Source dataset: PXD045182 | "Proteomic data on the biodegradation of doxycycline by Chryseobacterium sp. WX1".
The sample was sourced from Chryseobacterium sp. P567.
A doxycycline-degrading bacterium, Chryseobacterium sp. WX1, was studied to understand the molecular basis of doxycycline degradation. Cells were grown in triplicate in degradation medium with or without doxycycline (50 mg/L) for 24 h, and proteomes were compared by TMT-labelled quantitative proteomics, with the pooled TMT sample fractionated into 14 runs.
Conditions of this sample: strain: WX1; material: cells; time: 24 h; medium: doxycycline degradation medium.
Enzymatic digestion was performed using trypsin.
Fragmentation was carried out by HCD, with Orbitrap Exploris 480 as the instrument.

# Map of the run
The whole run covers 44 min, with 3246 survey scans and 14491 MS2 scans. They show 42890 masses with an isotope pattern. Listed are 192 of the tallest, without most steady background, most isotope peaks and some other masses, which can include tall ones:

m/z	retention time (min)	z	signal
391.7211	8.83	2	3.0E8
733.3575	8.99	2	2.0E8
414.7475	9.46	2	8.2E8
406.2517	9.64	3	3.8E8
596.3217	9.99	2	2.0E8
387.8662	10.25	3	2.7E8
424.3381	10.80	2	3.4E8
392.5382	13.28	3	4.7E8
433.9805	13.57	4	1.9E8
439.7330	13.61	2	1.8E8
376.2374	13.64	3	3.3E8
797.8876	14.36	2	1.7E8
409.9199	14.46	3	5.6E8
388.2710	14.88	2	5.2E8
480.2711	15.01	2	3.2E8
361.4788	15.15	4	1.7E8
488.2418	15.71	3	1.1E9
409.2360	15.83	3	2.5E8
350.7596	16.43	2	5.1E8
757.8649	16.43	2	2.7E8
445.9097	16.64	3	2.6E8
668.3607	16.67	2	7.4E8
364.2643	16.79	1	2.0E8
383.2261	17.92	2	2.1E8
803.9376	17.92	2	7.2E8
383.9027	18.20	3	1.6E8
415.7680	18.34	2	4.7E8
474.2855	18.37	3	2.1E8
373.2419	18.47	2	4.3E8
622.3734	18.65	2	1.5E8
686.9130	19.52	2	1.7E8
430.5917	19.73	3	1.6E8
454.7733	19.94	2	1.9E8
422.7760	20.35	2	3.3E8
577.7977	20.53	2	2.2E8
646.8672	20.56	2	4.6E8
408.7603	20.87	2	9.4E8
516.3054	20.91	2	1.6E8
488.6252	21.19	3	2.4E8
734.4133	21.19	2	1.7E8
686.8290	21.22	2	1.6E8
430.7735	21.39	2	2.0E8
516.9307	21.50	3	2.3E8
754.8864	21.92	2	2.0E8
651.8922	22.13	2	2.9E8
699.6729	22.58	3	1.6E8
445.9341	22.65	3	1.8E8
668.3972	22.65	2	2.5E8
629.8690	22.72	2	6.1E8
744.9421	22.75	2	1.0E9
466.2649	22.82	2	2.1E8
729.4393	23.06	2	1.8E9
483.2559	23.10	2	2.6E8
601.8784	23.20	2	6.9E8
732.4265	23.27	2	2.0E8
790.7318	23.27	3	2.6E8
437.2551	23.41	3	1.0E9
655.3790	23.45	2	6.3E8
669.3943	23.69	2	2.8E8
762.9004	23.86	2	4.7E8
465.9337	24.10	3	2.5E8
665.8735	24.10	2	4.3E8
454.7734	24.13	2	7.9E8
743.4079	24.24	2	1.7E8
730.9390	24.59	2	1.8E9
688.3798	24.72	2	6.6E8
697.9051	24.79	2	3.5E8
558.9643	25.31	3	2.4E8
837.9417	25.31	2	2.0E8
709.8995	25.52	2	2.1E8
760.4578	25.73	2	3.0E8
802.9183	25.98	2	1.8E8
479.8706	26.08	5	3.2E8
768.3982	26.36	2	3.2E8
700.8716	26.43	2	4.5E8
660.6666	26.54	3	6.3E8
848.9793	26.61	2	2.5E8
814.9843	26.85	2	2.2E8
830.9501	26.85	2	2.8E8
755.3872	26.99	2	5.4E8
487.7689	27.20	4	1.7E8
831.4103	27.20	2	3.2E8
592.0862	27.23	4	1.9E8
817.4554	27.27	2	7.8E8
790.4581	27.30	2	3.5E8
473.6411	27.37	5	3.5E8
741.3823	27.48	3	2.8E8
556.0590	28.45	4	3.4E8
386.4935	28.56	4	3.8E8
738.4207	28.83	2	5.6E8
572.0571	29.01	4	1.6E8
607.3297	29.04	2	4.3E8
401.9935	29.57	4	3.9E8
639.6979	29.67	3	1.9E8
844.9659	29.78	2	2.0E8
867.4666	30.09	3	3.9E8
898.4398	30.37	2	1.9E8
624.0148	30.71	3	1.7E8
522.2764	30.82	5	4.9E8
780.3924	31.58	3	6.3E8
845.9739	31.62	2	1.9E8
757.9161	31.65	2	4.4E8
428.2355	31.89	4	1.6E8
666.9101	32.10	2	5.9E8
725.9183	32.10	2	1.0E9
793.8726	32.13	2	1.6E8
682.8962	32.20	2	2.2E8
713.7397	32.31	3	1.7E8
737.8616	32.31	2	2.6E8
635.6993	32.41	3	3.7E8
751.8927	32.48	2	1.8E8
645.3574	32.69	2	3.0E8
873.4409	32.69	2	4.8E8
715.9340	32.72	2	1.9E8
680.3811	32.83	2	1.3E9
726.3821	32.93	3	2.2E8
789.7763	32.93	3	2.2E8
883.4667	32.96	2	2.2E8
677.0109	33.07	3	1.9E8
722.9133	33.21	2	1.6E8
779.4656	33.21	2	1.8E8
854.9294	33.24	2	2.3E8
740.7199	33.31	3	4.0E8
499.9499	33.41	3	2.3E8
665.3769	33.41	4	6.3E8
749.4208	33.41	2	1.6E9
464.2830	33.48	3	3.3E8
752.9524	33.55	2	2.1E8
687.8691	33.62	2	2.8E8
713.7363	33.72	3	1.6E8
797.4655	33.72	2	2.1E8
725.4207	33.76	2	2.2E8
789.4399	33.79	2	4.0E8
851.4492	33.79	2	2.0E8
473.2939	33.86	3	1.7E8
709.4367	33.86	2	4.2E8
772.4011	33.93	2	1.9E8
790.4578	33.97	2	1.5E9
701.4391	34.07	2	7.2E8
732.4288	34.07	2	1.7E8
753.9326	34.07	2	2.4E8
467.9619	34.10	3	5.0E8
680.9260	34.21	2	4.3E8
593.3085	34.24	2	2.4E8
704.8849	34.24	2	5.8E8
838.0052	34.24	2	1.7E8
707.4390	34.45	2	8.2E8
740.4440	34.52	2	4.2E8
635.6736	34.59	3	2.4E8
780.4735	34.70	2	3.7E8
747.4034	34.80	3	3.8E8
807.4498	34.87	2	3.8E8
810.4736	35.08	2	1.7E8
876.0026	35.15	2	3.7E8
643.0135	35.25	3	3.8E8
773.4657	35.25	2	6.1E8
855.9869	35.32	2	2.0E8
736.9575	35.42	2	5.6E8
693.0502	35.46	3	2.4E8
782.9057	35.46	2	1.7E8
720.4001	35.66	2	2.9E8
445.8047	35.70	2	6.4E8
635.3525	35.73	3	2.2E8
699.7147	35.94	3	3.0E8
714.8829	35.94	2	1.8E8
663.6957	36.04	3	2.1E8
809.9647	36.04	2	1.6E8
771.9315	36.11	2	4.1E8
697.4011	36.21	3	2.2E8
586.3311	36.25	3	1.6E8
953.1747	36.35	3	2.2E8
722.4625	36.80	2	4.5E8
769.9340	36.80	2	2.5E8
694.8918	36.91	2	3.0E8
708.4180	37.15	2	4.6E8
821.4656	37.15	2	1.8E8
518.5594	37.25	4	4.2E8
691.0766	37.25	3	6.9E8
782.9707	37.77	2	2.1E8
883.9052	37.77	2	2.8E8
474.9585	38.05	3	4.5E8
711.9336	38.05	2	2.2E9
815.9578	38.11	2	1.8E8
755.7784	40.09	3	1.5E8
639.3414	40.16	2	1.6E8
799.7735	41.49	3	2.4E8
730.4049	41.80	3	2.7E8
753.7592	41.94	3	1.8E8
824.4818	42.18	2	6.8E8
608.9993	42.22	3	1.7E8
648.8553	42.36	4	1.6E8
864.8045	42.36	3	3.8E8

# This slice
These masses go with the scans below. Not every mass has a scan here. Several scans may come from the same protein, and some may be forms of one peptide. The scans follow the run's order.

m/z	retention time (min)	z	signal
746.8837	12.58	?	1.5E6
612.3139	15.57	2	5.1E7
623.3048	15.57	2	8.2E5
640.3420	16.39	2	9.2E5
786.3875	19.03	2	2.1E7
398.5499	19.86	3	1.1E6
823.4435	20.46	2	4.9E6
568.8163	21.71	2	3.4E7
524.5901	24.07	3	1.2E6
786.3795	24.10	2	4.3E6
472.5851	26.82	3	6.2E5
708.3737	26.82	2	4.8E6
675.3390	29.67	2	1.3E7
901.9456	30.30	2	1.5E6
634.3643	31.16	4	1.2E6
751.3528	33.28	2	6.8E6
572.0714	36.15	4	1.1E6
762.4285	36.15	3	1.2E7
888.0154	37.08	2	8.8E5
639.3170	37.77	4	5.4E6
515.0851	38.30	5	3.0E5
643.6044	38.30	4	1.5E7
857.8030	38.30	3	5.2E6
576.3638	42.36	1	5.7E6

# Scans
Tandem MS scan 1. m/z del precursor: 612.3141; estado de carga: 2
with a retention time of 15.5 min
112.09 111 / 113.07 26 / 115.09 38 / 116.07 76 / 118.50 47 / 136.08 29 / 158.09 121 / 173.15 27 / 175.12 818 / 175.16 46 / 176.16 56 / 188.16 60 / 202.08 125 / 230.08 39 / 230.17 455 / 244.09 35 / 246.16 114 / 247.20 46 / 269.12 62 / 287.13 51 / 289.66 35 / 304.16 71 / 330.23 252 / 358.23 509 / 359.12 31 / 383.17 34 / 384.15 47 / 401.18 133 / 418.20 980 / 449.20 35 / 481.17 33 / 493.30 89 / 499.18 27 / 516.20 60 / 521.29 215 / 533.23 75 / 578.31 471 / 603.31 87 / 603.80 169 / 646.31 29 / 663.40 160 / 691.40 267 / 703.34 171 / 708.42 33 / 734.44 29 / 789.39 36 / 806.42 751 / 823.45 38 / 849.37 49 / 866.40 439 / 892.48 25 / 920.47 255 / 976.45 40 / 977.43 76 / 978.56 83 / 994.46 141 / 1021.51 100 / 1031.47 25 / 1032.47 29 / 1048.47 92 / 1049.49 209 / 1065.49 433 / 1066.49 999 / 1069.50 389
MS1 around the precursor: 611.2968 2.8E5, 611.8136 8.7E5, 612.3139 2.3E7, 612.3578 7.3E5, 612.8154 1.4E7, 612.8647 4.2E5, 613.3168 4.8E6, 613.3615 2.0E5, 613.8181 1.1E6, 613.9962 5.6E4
Leading candidate: (+229.16)-QYGIDNER
Conf.: 99%
Protein: Uridylate kinase (pyrH, A0A1Z3VZP7, Chryseobacterium indologenes)
Ion assignments:
Imm-R-NH3: 112.09
Imm-Y: 136.08
y1-NH3: 158.09
y1: 175.12
DN internal: 230.08
tag ion: 230.17
NE internal: 244.09
y2-NH3: 287.13
y2: 304.16
a1: 330.23
b1: 358.23
DNE internal: 359.12
y3-NH3: 401.18
y3: 418.20
YGID internal: 449.20
a2: 493.30
y4-NH3: 516.20
b2: 521.29
y4: 533.23
b3: 578.31
prec-H2O++: 603.31
prec-NH3++: 603.80
y5: 646.31
a4: 663.40
b4: 691.40
y6: 703.34
b5-NH3: 789.39
b5: 806.42
y7-NH3: 849.37
y7: 866.40
a6: 892.48
b6: 920.47

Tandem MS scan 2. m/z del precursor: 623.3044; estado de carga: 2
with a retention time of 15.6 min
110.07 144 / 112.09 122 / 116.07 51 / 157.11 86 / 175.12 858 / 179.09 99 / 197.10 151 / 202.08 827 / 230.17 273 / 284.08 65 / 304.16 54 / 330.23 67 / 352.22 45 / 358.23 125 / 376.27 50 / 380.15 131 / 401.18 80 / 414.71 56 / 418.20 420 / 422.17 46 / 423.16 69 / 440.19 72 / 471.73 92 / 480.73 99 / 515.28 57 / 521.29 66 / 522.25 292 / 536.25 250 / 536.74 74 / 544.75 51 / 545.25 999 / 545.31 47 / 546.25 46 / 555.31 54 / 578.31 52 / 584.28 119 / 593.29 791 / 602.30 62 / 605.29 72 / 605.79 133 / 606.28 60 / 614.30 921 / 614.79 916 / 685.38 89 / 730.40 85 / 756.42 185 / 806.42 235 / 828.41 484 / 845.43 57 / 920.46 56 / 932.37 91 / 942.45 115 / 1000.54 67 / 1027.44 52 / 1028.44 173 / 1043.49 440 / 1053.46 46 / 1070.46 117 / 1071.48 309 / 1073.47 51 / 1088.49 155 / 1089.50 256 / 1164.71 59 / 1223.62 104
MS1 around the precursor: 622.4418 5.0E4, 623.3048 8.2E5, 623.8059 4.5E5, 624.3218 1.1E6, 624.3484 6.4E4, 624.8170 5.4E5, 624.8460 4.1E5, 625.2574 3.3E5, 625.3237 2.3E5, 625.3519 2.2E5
Compared with scan 1, this peptide measures about 21.98 Da heavier. The peaks in common include that scan's b1, b2, b3, y1, y2 and y3. Shifted by that mass: that scan's b5 to 828.41, b6 to 942.45.
Leading candidate: (+229.16)-QYGIDNER + a sodium ion in place of a proton (+21.982 Da) (site open)
Conf.: 90%
Protein: Uridylate kinase (pyrH, A0A1Z3VZP7, Chryseobacterium indologenes)
Ion assignments:
Imm-R-NH3: 112.09
y1-H2O: 157.11
y1: 175.12
tag ion: 230.17
y2: 304.16
a1: 330.23
b1: 358.23
y3-NH3: 401.18
y3: 418.20
b2: 521.29
b3: 578.31
prec-H2O++: 614.30
prec-NH3++: 614.79
b5: 828.41
b6: 942.45
a7: 1043.49
b7: 1071.48

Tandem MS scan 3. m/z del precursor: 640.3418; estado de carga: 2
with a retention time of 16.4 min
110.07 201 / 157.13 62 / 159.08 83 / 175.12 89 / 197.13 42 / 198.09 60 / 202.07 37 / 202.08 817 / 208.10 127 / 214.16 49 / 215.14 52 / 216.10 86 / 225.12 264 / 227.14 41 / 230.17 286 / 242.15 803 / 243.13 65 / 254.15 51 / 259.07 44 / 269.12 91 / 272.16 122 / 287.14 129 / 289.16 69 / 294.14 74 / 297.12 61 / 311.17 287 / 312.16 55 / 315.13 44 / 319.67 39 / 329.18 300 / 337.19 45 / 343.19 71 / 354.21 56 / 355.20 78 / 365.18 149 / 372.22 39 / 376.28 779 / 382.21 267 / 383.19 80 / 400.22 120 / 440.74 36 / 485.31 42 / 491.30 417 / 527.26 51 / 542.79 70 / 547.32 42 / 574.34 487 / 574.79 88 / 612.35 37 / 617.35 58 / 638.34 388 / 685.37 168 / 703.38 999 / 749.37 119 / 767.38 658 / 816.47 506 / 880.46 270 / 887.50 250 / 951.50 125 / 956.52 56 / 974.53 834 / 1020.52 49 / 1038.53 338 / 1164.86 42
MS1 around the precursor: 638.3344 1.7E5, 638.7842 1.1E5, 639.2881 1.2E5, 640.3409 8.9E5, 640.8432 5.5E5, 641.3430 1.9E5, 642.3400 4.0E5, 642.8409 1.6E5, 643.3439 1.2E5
Leading candidate: LQSAIEM(+15.99)DK(+229.16)
Conf.: 99%
Protein: Uridylate kinase (pyrH, A0A1Z3VZP7, Chryseobacterium indologenes)
Ion assignments:
SA internal: 159.08
QS-H2O internal: 198.09
a2: 214.16
IE-CO internal: 215.14
QS internal: 216.10
b2-NH3: 225.12
tag ion: 230.17
b2: 242.15
IE internal: 243.13
SAI-H2O internal: 254.15
QSA-H2O internal: 269.12
SAI internal: 272.16
QSA internal: 287.14
b3-H2O: 311.17
b3-NH3: 312.16
b3: 329.18
a4: 372.22
y1: 376.28
b4-H2O: 382.21
b4-NH3: 383.19
b4: 400.22
y5++: 440.74
y2: 491.30
y3-CH4SO: 574.34
y8-H2O++: 574.79
y3: 638.34
y4-CH4SO: 703.38
y4-H2O: 749.37
y4: 767.38
y5-CH4SO: 816.47
y5: 880.46
y6-CH4SO: 887.50
y6: 951.50
y7-CH4SO: 974.53
y7-H2O: 1020.52
y7: 1038.53

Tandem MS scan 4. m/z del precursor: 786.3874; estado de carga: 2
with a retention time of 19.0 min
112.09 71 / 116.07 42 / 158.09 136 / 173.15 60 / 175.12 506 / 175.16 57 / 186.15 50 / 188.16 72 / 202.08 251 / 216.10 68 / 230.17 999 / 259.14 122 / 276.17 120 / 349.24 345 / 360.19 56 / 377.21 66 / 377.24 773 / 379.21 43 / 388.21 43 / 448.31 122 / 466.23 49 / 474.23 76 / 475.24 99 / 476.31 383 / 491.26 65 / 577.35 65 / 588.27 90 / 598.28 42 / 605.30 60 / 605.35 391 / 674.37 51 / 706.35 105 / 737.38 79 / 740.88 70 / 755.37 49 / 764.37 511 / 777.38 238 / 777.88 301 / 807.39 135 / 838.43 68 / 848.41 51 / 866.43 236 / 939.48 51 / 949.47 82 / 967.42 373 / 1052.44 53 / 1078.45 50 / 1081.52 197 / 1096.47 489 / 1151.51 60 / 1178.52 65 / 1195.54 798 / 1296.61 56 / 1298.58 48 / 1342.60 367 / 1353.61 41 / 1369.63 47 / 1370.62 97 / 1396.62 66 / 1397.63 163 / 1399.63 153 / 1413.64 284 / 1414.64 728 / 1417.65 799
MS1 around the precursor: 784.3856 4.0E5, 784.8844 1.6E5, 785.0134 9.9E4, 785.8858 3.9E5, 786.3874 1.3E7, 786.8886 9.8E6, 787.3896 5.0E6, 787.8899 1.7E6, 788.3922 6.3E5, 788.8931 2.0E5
Leading candidate: (+229.16)-FVEC(+57.02)TTNNTTR
Conf.: 99%
Protein: Probable transcriptional regulatory protein EU348_11985 (EU348_11985, A0A411DNE0, Chryseobacterium indologenes)
Ion assignments:
Imm-R-NH3: 112.09
y1-NH3: 158.09
y1: 175.12
TN internal: 216.10
tag ion: 230.17
y2-NH3: 259.14
y2: 276.17
a1: 349.24
y3-NH3: 360.19
y3: 377.21
b1: 377.24
a2: 448.31
y4-NH3: 474.23
b2: 476.31
y4: 491.26
a3: 577.35
y5-NH3: 588.27
y5: 605.30
b3: 605.35
y6: 706.35
prec-H2O++: 777.38
prec-NH3++: 777.88
y7: 807.39
a5: 838.43
b5-H2O: 848.41
b5: 866.43
b6-H2O: 949.47
y8: 967.42
y9-H2O: 1078.45
b7: 1081.52
y9: 1096.47
b9: 1296.61

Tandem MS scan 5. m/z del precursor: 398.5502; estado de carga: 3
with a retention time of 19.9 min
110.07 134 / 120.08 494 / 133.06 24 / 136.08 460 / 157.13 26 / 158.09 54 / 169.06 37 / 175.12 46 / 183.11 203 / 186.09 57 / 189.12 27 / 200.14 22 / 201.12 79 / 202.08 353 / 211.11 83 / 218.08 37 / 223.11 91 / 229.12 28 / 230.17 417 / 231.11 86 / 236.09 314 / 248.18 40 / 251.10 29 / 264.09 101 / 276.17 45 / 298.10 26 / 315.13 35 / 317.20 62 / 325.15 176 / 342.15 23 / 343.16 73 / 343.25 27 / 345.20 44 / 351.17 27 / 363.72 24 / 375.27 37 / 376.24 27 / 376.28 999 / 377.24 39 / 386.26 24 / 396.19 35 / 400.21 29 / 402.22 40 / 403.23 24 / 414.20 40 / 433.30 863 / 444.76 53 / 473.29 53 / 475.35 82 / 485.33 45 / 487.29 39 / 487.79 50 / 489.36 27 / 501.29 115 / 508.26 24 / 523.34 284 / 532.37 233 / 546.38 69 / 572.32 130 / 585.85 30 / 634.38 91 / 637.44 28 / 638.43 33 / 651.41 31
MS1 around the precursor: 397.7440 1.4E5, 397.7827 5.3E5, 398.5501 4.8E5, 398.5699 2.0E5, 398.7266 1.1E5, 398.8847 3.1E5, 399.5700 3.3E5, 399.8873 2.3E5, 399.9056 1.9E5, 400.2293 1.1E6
Leading candidate: EVNAEQFK(+229.16)
Conf.: 99%
Protein: Probable transcriptional regulatory protein EU348_11985 (EU348_11985, A0A411DNE0, Chryseobacterium indologenes)
Ion assignments:
Imm-F: 120.08
a2: 201.12
b2-H2O: 211.11
b2: 229.12
tag ion: 230.17
NAE internal: 315.13
b3-H2O: 325.15
b3: 343.16
y1: 376.28
b4-H2O: 396.19
b4: 414.20
y2: 523.34
y3-NH3: 634.38
y3: 651.41

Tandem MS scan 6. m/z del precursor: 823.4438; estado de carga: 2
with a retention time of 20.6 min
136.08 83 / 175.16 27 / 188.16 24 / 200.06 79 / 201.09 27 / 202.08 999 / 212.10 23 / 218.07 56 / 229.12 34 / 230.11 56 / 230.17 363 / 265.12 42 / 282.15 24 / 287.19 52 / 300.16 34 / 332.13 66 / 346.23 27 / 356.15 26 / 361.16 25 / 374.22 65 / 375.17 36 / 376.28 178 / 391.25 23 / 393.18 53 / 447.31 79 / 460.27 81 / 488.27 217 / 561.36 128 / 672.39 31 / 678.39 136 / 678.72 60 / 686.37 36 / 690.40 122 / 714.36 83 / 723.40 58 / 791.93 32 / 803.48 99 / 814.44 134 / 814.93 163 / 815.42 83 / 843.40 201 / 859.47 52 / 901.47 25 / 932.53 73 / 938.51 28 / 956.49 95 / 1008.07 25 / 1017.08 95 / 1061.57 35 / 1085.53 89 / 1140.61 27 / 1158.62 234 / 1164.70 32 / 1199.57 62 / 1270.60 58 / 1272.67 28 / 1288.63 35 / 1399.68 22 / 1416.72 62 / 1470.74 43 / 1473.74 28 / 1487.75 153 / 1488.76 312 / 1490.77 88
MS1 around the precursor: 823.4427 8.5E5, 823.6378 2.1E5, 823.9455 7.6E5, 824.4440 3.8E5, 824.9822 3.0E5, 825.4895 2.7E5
Leading candidate: (+229.16)-GSNPEEIENAK(+229.16)
Conf.: 99%
Protein: Polysaccharide deacetylase (EU348_09115, A0A411DM22, Chryseobacterium indologenes)
Ion assignments:
NP internal: 212.10
tag ion: 230.17
b1: 287.19
a2: 346.23
PEE internal: 356.15
b2: 374.22
y1: 376.28
y2: 447.31
a3: 460.27
b3: 488.27
y3: 561.36
y4-H2O: 672.39
a5: 686.37
y4: 690.40
b5: 714.36
y5: 803.48
prec-H2O++: 814.44
prec-NH3++: 814.93
b6: 843.40
y6: 932.53
b7: 956.49
y7: 1061.57
b8: 1085.53
y8-H2O: 1140.61
y8: 1158.62
b9: 1199.57
b10: 1270.60
y9: 1272.67

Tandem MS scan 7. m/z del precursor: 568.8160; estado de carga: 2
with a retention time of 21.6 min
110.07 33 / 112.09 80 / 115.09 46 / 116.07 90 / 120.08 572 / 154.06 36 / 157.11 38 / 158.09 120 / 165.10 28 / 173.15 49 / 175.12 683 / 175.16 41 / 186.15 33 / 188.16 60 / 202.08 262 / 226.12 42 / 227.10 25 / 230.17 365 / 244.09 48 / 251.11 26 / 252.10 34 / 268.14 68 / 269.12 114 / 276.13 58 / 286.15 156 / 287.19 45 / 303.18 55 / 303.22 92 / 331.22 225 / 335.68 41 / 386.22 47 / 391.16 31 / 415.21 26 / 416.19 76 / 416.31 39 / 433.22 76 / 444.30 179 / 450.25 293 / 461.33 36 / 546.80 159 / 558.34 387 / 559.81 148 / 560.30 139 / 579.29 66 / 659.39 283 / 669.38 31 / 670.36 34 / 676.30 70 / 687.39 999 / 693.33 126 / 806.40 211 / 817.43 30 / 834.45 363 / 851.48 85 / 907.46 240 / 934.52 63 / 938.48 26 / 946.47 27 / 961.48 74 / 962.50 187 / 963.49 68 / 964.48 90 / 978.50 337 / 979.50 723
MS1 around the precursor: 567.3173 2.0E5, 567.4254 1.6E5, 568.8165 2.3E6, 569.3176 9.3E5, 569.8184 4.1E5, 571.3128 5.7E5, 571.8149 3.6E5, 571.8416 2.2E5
Leading candidate: (+229.16)-TLNEFQR
Conf.: 99%
Protein: UvrABC system protein B (uvrB, A0A411DPH1, Chryseobacterium indologenes)
Ion assignments:
Imm-R-NH3: 112.09
Imm-F: 120.08
y1-H2O: 157.11
y1-NH3: 158.09
y1: 175.12
tag ion: 230.17
NE internal: 244.09
FQ internal: 276.13
y2-NH3: 286.15
y2: 303.18
a1: 303.22
b1: 331.22
NEF internal: 391.16
a2: 416.31
y3-NH3: 433.22
b2: 444.30
y3: 450.25
b3: 558.34
prec-H2O++: 559.81
prec-NH3++: 560.30
y4: 579.29
a4: 659.39
b4-H2O: 669.38
b4-NH3: 670.36
y5-NH3: 676.30
b4: 687.39
y5: 693.33
b5-NH3: 817.43
b5: 834.45
a6: 934.52
b6: 962.50

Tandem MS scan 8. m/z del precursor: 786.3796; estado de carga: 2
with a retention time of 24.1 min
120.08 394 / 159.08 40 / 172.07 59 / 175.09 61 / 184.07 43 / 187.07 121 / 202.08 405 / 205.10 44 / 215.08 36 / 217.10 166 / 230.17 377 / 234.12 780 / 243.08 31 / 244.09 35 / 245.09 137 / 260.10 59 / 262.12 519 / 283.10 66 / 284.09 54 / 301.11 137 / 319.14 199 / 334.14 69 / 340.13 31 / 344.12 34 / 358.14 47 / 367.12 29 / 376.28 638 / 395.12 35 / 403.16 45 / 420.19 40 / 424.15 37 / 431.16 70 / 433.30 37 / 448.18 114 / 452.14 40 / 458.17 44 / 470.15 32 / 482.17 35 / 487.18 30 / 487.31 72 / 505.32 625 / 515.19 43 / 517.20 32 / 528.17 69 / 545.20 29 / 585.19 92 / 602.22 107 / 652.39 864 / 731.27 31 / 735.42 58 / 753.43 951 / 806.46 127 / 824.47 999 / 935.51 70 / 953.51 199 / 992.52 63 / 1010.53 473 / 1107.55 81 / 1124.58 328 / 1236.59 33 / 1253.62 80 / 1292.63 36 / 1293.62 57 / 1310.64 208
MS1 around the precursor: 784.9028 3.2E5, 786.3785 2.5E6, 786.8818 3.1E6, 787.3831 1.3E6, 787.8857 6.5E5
Leading candidate: NFGENGEATFEK(+229.16)
Conf.: 99%
Protein: DNA-binding protein (AOB46_18945, A0A0N0ZV13, Chryseobacterium indologenes)
Ion assignments:
Imm-F: 120.08
GE-CO internal: 159.08
NG internal: 172.07
GE internal: 187.07
FG internal: 205.10
tag ion: 230.17
a2: 234.12
EN internal: 244.09
b2-NH3: 245.09
b2: 262.12
GEN-H2O internal: 283.10
GEN internal: 301.11
b3: 319.14
FGE internal: 334.14
GENG internal: 358.14
y1: 376.28
a4: 420.19
b4-NH3: 431.16
b4: 448.18
y2-H2O: 487.31
y2: 505.32
b5-NH3: 545.20
b6-NH3: 602.22
y3: 652.39
b7-NH3: 731.27
y4-H2O: 735.42
y4: 753.43
y5-H2O: 806.46
y5: 824.47
y6-H2O: 935.51
y6: 953.51
y7-H2O: 992.52
y7: 1010.53
y8-NH3: 1107.55
y8: 1124.58
y9-NH3: 1236.59
y9: 1253.62
y10-H2O: 1292.63
y10-NH3: 1293.62
y10: 1310.64

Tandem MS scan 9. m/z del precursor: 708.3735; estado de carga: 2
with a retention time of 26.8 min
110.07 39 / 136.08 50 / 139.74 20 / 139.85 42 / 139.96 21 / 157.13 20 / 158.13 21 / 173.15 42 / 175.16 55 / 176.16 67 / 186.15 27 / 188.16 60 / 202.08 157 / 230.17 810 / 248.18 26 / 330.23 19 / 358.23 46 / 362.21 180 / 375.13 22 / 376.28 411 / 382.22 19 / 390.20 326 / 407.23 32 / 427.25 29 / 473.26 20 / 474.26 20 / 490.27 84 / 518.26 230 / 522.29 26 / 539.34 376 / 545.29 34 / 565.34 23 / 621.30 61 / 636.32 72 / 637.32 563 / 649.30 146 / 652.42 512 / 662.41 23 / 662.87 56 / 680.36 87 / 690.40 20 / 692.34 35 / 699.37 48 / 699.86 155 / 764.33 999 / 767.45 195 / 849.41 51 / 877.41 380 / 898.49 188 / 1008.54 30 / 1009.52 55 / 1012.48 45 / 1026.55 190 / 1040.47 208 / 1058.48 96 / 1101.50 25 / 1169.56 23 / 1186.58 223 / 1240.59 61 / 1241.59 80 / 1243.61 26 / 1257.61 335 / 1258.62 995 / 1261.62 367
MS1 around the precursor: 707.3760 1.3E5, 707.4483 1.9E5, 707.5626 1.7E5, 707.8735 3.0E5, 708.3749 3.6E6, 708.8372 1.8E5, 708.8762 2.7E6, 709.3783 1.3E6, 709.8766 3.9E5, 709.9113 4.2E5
Leading candidate: (+229.16)-C(+57.02)QMDIYK(+229.16)
Conf.: 99%
Protein: Lipoprotein (EU348_12890, A0A411DP01, Chryseobacterium indologenes)
Ion assignments:
Imm-Y: 136.08
tag ion: 230.17
a1: 362.21
QMD internal: 375.13
y1: 376.28
b1: 390.20
a2: 490.27
b2: 518.26
y2: 539.34
a3: 621.30
b3: 649.30
y3: 652.42
prec-H2O++: 699.37
prec-NH3++: 699.86
b4: 764.33
y4: 767.45
a5: 849.41
b5: 877.41
y5: 898.49
y6-H2O: 1008.54
y6-NH3: 1009.52
a6: 1012.48
y6: 1026.55
b6: 1040.47

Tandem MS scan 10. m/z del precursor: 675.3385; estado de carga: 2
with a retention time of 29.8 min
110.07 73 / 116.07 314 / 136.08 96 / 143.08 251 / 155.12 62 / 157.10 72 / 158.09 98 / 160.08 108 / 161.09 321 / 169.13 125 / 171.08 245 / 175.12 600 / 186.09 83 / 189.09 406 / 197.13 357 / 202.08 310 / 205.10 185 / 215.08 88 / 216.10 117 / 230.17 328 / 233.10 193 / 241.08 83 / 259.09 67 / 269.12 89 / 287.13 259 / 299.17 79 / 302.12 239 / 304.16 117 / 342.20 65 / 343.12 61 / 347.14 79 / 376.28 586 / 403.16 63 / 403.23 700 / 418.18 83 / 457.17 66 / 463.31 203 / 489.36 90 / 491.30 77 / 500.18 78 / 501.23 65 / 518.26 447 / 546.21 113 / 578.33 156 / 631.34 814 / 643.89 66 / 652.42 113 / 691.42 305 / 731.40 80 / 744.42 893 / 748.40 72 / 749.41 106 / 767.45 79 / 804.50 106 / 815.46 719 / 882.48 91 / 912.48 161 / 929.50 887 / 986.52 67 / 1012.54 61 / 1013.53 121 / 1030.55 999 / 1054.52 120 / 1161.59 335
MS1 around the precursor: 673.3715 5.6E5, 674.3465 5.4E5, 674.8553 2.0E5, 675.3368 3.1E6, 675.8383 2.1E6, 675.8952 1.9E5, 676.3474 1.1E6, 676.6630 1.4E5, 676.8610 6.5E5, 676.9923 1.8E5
Leading candidate: STMTNALLDVER
Conf.: 99%
Protein: GTPase Der (der, A0A3G5Z0D3, Chryseobacterium indologenes)
Ion assignments:
y1-NH3: 158.09
a2: 161.09
b2-H2O: 171.08
y1: 175.12
NA internal: 186.09
b2: 189.09
TM-CO internal: 205.10
TM-H2O internal: 215.08
TN internal: 216.10
TM internal: 233.10
y2-NH3: 287.13
NAL internal: 299.17
b3-H2O: 302.12
y2: 304.16
LLD internal: 342.20
MTN internal: 347.14
b4-H2O: 403.16
y3: 403.23
MTNA internal: 418.18
y4-NH3: 501.23
y4: 518.26
y5: 631.34
y6: 744.42
y7: 815.46
y8-NH3: 912.48
y8: 929.50
y9-H2O: 1012.54
y9-NH3: 1013.53
y9: 1030.55
y10: 1161.59

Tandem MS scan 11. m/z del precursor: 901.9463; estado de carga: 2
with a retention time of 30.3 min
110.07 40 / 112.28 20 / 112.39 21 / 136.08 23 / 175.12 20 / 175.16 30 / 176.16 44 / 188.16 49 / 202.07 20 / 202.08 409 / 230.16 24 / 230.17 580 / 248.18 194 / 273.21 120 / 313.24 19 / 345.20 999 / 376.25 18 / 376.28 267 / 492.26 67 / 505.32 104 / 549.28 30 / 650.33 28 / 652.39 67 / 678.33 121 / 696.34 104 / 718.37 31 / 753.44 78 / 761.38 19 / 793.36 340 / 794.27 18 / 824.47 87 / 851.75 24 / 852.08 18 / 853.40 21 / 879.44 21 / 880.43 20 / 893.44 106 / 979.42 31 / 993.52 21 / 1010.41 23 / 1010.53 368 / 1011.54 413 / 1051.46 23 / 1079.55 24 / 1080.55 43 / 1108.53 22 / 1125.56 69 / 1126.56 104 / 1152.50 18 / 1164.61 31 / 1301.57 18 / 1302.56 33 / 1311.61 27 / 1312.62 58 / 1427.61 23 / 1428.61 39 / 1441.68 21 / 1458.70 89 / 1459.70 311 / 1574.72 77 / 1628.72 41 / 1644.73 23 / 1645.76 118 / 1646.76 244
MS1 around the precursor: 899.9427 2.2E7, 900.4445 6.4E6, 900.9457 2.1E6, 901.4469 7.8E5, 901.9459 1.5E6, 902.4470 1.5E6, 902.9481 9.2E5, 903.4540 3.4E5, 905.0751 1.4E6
Against scan 8, the neutral mass is about 231.13 Da heavier. The peaks in common include that scan's y1, y2, y3, y4, y5 and y7.
Leading candidate: (+229.16)-N(+0.98)FGEN(+0.98)GEATFEK(+229.16)
Conf.: 99%
Protein: DNA-binding protein (AOB46_18945, A0A0N0ZV13, Chryseobacterium indologenes)
Ion assignments:
tag ion: 230.17
b1: 345.20
y1: 376.28
b2: 492.26
y2: 505.32
b3: 549.28
a4: 650.33
y3: 652.39
b4: 678.33
y4: 753.44
b5: 793.36
y5: 824.47
prec-NH3++: 893.44
b7: 979.42
y7-NH3: 993.52
y7: 1010.53
y7 M+1: 1011.54
y8-NH3: 1108.53
y8: 1125.56
y10: 1311.61
b11: 1427.61
b11 M+1: 1428.61
y11-NH3: 1441.68
y11: 1458.70

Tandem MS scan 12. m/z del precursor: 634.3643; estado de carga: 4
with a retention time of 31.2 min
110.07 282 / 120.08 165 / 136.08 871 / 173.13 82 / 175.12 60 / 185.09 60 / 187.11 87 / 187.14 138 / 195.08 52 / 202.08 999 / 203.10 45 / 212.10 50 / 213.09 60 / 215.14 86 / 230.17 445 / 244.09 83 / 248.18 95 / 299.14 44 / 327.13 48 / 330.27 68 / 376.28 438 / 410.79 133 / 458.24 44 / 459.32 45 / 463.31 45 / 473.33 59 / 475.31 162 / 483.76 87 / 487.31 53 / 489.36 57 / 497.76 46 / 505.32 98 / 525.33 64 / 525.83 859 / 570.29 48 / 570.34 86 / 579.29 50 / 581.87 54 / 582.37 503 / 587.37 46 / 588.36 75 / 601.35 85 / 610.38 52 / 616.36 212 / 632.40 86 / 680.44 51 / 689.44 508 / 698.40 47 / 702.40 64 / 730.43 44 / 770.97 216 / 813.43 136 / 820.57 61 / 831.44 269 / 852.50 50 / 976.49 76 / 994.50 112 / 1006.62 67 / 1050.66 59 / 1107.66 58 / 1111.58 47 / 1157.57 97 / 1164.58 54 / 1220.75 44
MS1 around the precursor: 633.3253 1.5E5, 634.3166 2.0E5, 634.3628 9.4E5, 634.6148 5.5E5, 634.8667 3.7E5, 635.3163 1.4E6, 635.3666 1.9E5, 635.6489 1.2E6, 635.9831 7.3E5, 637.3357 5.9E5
Leading candidate: ETK(+229.16)AGDYYLTITESK(+229.16)K(+229.16)
Conf.: 99%
Protein: DNA-binding protein (AOB46_18945, A0A0N0ZV13, Chryseobacterium indologenes)
Ion assignments:
Imm-Y: 136.08
LT-CO internal: 187.14
a2: 203.10
b2-H2O: 213.09
LT internal: 215.14
tag ion: 230.17
AGD internal: 244.09
YY-CO internal: 299.14
YY internal: 327.13
y1: 376.28
y3++: 410.79
TK(+229.16) internal: 459.32
y4++: 475.31
b7++: 497.76
y5++: 525.83
b8-H2O++: 570.29
b3-H2O: 570.34
b8++: 579.29
y6++: 582.37
TK(+229.16)AG internal: 587.37
b3: 588.36
K(+229.16)AGD internal: 601.35
y8-H2O++: 680.44
y8++: 689.44
b5-H2O: 698.40
y9++: 770.97
b6-H2O: 813.43
y3: 820.57
b6: 831.44
y10++: 852.50
b7-H2O: 976.49
b7: 994.50
y5: 1050.66
b8: 1157.57

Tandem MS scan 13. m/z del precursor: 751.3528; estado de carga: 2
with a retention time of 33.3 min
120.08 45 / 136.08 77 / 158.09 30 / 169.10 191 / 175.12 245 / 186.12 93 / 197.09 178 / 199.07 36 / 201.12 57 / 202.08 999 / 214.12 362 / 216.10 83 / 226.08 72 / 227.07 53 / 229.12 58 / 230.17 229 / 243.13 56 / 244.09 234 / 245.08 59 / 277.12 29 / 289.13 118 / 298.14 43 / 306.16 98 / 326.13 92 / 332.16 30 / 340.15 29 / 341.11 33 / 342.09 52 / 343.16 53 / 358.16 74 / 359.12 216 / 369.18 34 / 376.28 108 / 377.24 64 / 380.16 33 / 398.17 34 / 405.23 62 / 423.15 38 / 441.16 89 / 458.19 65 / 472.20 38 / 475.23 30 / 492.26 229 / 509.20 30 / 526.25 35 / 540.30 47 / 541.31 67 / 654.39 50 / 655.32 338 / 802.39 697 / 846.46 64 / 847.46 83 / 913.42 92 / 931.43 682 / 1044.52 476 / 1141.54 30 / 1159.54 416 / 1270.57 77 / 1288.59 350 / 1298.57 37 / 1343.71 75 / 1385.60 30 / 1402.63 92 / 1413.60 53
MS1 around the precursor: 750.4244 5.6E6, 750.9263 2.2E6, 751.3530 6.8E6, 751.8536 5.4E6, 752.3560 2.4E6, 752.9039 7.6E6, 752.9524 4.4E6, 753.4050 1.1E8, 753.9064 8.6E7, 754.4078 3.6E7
Leading candidate: VNEDLEFYSVMR
Conf.: 99%
Protein: GTPase Der (der, A0A3G5Z0D3, Chryseobacterium indologenes)
Ion assignments:
Imm-F: 120.08
Imm-Y: 136.08
y1-NH3: 158.09
y1: 175.12
a2: 186.12
b2-NH3: 197.09
DL-CO internal: 201.12
b2: 214.12
NE-CO internal: 216.10
NE-H2O internal: 226.08
ED-H2O internal: 227.07
DL internal: 229.12
LE internal: 243.13
NE internal: 244.09
ED internal: 245.08
EF internal: 277.12
y2-NH3: 289.13
y2: 306.16
b3-NH3: 326.13
EDL-H2O internal: 340.15
NED-H2O internal: 341.11
b3: 343.16
EDL internal: 358.16
NED internal: 359.12
FYS-H2O internal: 380.16
FYS internal: 398.17
y3: 405.23
b4-NH3: 441.16
b4: 458.19
NEDL internal: 472.20
y4-NH3: 475.23
y4: 492.26
y5: 655.32
y6: 802.39
y7-H2O: 913.42
y7: 931.43
y8: 1044.52
y9-H2O: 1141.54
y9: 1159.54
y10-H2O: 1270.57
y10: 1288.59
y11-NH3: 1385.60
y11: 1402.63

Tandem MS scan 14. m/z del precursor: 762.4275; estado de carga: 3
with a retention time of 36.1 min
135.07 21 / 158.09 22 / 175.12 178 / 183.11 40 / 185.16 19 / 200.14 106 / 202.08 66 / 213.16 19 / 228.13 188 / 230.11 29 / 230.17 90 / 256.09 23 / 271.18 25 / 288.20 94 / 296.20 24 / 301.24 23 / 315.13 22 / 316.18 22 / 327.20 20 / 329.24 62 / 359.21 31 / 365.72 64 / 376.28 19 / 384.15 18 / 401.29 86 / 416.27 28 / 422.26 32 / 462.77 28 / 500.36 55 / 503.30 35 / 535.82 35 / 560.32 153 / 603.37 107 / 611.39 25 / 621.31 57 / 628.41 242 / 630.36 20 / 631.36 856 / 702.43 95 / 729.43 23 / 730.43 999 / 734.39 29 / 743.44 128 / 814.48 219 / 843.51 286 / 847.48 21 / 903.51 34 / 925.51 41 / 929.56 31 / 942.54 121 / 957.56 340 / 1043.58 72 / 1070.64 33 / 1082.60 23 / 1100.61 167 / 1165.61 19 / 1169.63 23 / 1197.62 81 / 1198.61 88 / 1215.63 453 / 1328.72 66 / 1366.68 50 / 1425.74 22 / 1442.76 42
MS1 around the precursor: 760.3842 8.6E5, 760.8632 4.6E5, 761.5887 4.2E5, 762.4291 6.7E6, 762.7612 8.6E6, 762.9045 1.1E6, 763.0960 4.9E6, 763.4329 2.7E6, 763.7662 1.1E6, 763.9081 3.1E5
Leading candidate: (+229.16)-VSSGAVLNIN(+0.98)GTQADQVILR
Conf.: 99%
Protein: Right-handed parallel beta-helix repeat-containing protein (EU348_01505, A0A411DHS1, Chryseobacterium indologenes)
Ion assignments:
y1-NH3: 158.09
y1: 175.12
VL-CO internal: 185.16
LN-CO internal: 200.14
VL internal: 213.16
LN internal: 228.13
TQ internal: 230.11
tag ion: 230.17
y2-NH3: 271.18
y2: 288.20
a1: 301.24
QAD internal: 315.13
VLN internal: 327.20
b1: 329.24
y3: 401.29
b2: 416.27
y8-H2O++: 462.77
y4: 500.36
b3: 503.30
b4: 560.32
a5: 603.37
y5-NH3: 611.39
y5: 628.41
b5: 631.36
a6: 702.43
b6: 730.43
y6: 743.44
y7: 814.48
b7: 843.51
y8-NH3: 925.51
a8: 929.56
y8: 942.54
b8: 957.56
y9: 1043.58
b9: 1070.64
y10-H2O: 1082.60
y10: 1100.61
y11-H2O: 1197.62
y11-NH3: 1198.61
y11: 1215.63
y12: 1328.72
y13-NH3: 1425.74
y13: 1442.76

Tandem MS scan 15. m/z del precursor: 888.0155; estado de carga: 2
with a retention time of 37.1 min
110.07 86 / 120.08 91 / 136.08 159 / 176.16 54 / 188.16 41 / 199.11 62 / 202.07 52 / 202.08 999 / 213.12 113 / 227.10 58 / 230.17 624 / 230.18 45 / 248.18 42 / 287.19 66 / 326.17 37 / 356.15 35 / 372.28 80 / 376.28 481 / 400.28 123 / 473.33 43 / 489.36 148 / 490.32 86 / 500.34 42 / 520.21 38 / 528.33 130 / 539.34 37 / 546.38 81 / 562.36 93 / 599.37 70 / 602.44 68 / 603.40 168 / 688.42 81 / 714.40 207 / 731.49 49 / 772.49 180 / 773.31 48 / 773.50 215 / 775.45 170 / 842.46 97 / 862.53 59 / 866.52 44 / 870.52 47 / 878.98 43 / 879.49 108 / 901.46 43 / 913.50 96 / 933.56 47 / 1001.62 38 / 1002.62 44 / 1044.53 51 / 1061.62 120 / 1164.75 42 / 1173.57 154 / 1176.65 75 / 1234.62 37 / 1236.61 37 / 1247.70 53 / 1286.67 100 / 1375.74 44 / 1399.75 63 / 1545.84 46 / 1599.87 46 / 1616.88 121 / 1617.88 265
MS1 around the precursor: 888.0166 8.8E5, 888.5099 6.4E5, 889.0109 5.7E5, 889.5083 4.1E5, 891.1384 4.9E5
Leading candidate: (+229.16)-GIQADQAMEILK(+229.16)
Conf.: 90%
Protein: Rhodanese-like domain-containing protein (EG352_14160, A0AAD0YXQ3, Chryseobacterium indologenes)
Ion assignments:
tag ion: 230.17
b1: 287.19
a2: 372.28
y1: 376.28
b2: 400.28
y2: 489.36
a3: 500.34
b3: 528.33
b4: 599.37
y3: 602.44
b5: 714.40
y4: 731.49
b6: 842.46
y5: 862.53
prec-NH3++: 879.49
b7: 913.50
y6: 933.56
b8: 1044.53
y7: 1061.62
b9: 1173.57
y8: 1176.65
y9: 1247.70
b10: 1286.67
y10: 1375.74
b11: 1399.75

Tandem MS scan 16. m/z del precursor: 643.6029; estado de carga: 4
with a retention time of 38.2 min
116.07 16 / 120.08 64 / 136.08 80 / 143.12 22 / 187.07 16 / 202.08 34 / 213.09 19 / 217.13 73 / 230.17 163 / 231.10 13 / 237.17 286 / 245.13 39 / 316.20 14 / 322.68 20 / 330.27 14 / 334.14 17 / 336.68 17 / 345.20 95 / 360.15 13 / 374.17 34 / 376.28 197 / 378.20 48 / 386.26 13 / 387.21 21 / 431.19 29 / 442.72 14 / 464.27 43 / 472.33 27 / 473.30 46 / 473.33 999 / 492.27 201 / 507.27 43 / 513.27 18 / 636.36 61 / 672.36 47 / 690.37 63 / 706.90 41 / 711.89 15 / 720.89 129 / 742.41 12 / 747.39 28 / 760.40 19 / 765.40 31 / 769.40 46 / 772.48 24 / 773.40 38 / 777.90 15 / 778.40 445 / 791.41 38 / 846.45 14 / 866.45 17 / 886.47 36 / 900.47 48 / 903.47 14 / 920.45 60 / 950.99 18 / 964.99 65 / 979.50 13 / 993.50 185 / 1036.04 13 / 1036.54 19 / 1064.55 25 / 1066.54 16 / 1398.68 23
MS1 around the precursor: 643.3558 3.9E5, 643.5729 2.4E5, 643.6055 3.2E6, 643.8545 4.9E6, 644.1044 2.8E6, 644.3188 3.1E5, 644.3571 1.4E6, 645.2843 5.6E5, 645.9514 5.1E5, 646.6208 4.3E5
Leading candidate: (+229.16)-DFPTTEYK(+229.16)DPFEGLPK(+229.16)
Conf.: 99%
Protein: GTPase Der (der, A0A3G5Z0D3, Chryseobacterium indologenes)
Ion assignments:
Imm-F: 120.08
Imm-Y: 136.08
EG internal: 187.07
DP internal: 213.09
FP-CO internal: 217.13
tag ion: 230.17
TE internal: 231.10
y2++: 237.17
FP internal: 245.13
FEG internal: 334.14
b1: 345.20
DPF internal: 360.15
PFE internal: 374.17
y1: 376.28
PFEG internal: 431.19
a2: 464.27
y2: 473.33
b2: 492.27
YK(+229.16)D internal: 636.36
b4-H2O: 672.36
b4: 690.37
b8-H2O++: 711.89
b8++: 720.89
EYK(+229.16)D internal: 765.40
b9-H2O++: 769.40
y5: 772.48
b5-H2O: 773.40
b9++: 778.40
b5: 791.41
b11++: 900.47
b6: 920.45
b12++: 964.99
b13++: 993.50

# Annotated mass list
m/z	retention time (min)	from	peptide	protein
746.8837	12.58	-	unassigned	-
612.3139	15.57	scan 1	(+229.16)-QYGIDNER	pyrH
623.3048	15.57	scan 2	(+229.16)-QYGIDNER, carrying a sodium ion in place of a proton (+21.982 Da) at an undetermined site	pyrH
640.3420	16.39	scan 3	LQSAIEM(+15.99)DK(+229.16)	pyrH
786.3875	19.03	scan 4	(+229.16)-FVEC(+57.02)TTNNTTR	Probable transcriptional regulatory protein EU348_11985 (A0A411DNE0)
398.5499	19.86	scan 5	EVNAEQFK(+229.16)	Probable transcriptional regulatory protein EU348_11985 (A0A411DNE0)
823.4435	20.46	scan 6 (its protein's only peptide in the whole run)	(+229.16)-GSNPEEIENAK(+229.16)	Polysaccharide deacetylase (A0A411DM22) (rests on one peptide)
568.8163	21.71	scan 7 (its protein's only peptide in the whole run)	(+229.16)-TLNEFQR	uvrB (rests on one peptide)
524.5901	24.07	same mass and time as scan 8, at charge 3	NFGENGEATFEK(+229.16)	DNA-binding protein (A0A0N0ZV13)
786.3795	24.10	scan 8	NFGENGEATFEK(+229.16)	DNA-binding protein (A0A0N0ZV13)
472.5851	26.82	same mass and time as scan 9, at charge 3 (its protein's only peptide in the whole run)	(+229.16)-C(+57.02)QMDIYK(+229.16)	Lipoprotein (A0A411DP01) (rests on one peptide)
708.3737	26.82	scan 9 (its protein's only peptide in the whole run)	(+229.16)-C(+57.02)QMDIYK(+229.16)	Lipoprotein (A0A411DP01) (rests on one peptide)
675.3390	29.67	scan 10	STMTNALLDVER	der
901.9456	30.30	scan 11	(+229.16)-N(+0.98)FGEN(+0.98)GEATFEK(+229.16)	DNA-binding protein (A0A0N0ZV13)
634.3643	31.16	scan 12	ETK(+229.16)AGDYYLTITESK(+229.16)K(+229.16)	DNA-binding protein (A0A0N0ZV13)
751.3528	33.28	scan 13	VNEDLEFYSVMR	der
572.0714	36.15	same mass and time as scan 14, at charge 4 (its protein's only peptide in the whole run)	(+229.16)-VSSGAVLNIN(+0.98)GTQADQVILR	Right-handed parallel beta-helix repeat-containing protein (A0A411DHS1) (rests on one peptide)
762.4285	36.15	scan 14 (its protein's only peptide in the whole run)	(+229.16)-VSSGAVLNIN(+0.98)GTQADQVILR	Right-handed parallel beta-helix repeat-containing protein (A0A411DHS1) (rests on one peptide)
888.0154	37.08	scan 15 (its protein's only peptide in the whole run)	(+229.16)-GIQADQAMEILK(+229.16)	Rhodanese-like domain-containing protein (A0AAD0YXQ3) (rests on one peptide)
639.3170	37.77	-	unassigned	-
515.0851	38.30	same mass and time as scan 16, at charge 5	(+229.16)-DFPTTEYK(+229.16)DPFEGLPK(+229.16)	der
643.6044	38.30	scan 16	(+229.16)-DFPTTEYK(+229.16)DPFEGLPK(+229.16)	der
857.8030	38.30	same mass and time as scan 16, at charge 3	(+229.16)-DFPTTEYK(+229.16)DPFEGLPK(+229.16)	der
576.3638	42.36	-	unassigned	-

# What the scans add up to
- Scans 1, 2 and 3: 2 peptides of Uridylate kinase (pyrH, A0A1Z3VZP7, Chryseobacterium indologenes). These scans cover residues 20-27 and 98-106 of its 235 residues.
- Scans 4 and 5: 2 peptides of Probable transcriptional regulatory protein EU348_11985 (EU348_11985, A0A411DNE0, Chryseobacterium indologenes). These scans cover residues 95-105 and 207-214 of its 246 residues.
- Scans 8, 11 and 12: 2 peptides of DNA-binding protein (AOB46_18945, A0A0N0ZV13, Chryseobacterium indologenes). These scans cover residues 30-57 of its 111 residues.
- Scans 10, 13 and 16: 3 peptides of GTPase Der (der, A0A3G5Z0D3, Chryseobacterium indologenes). These scans cover residues 162-177, 189-200 and 239-250 of its 436 residues.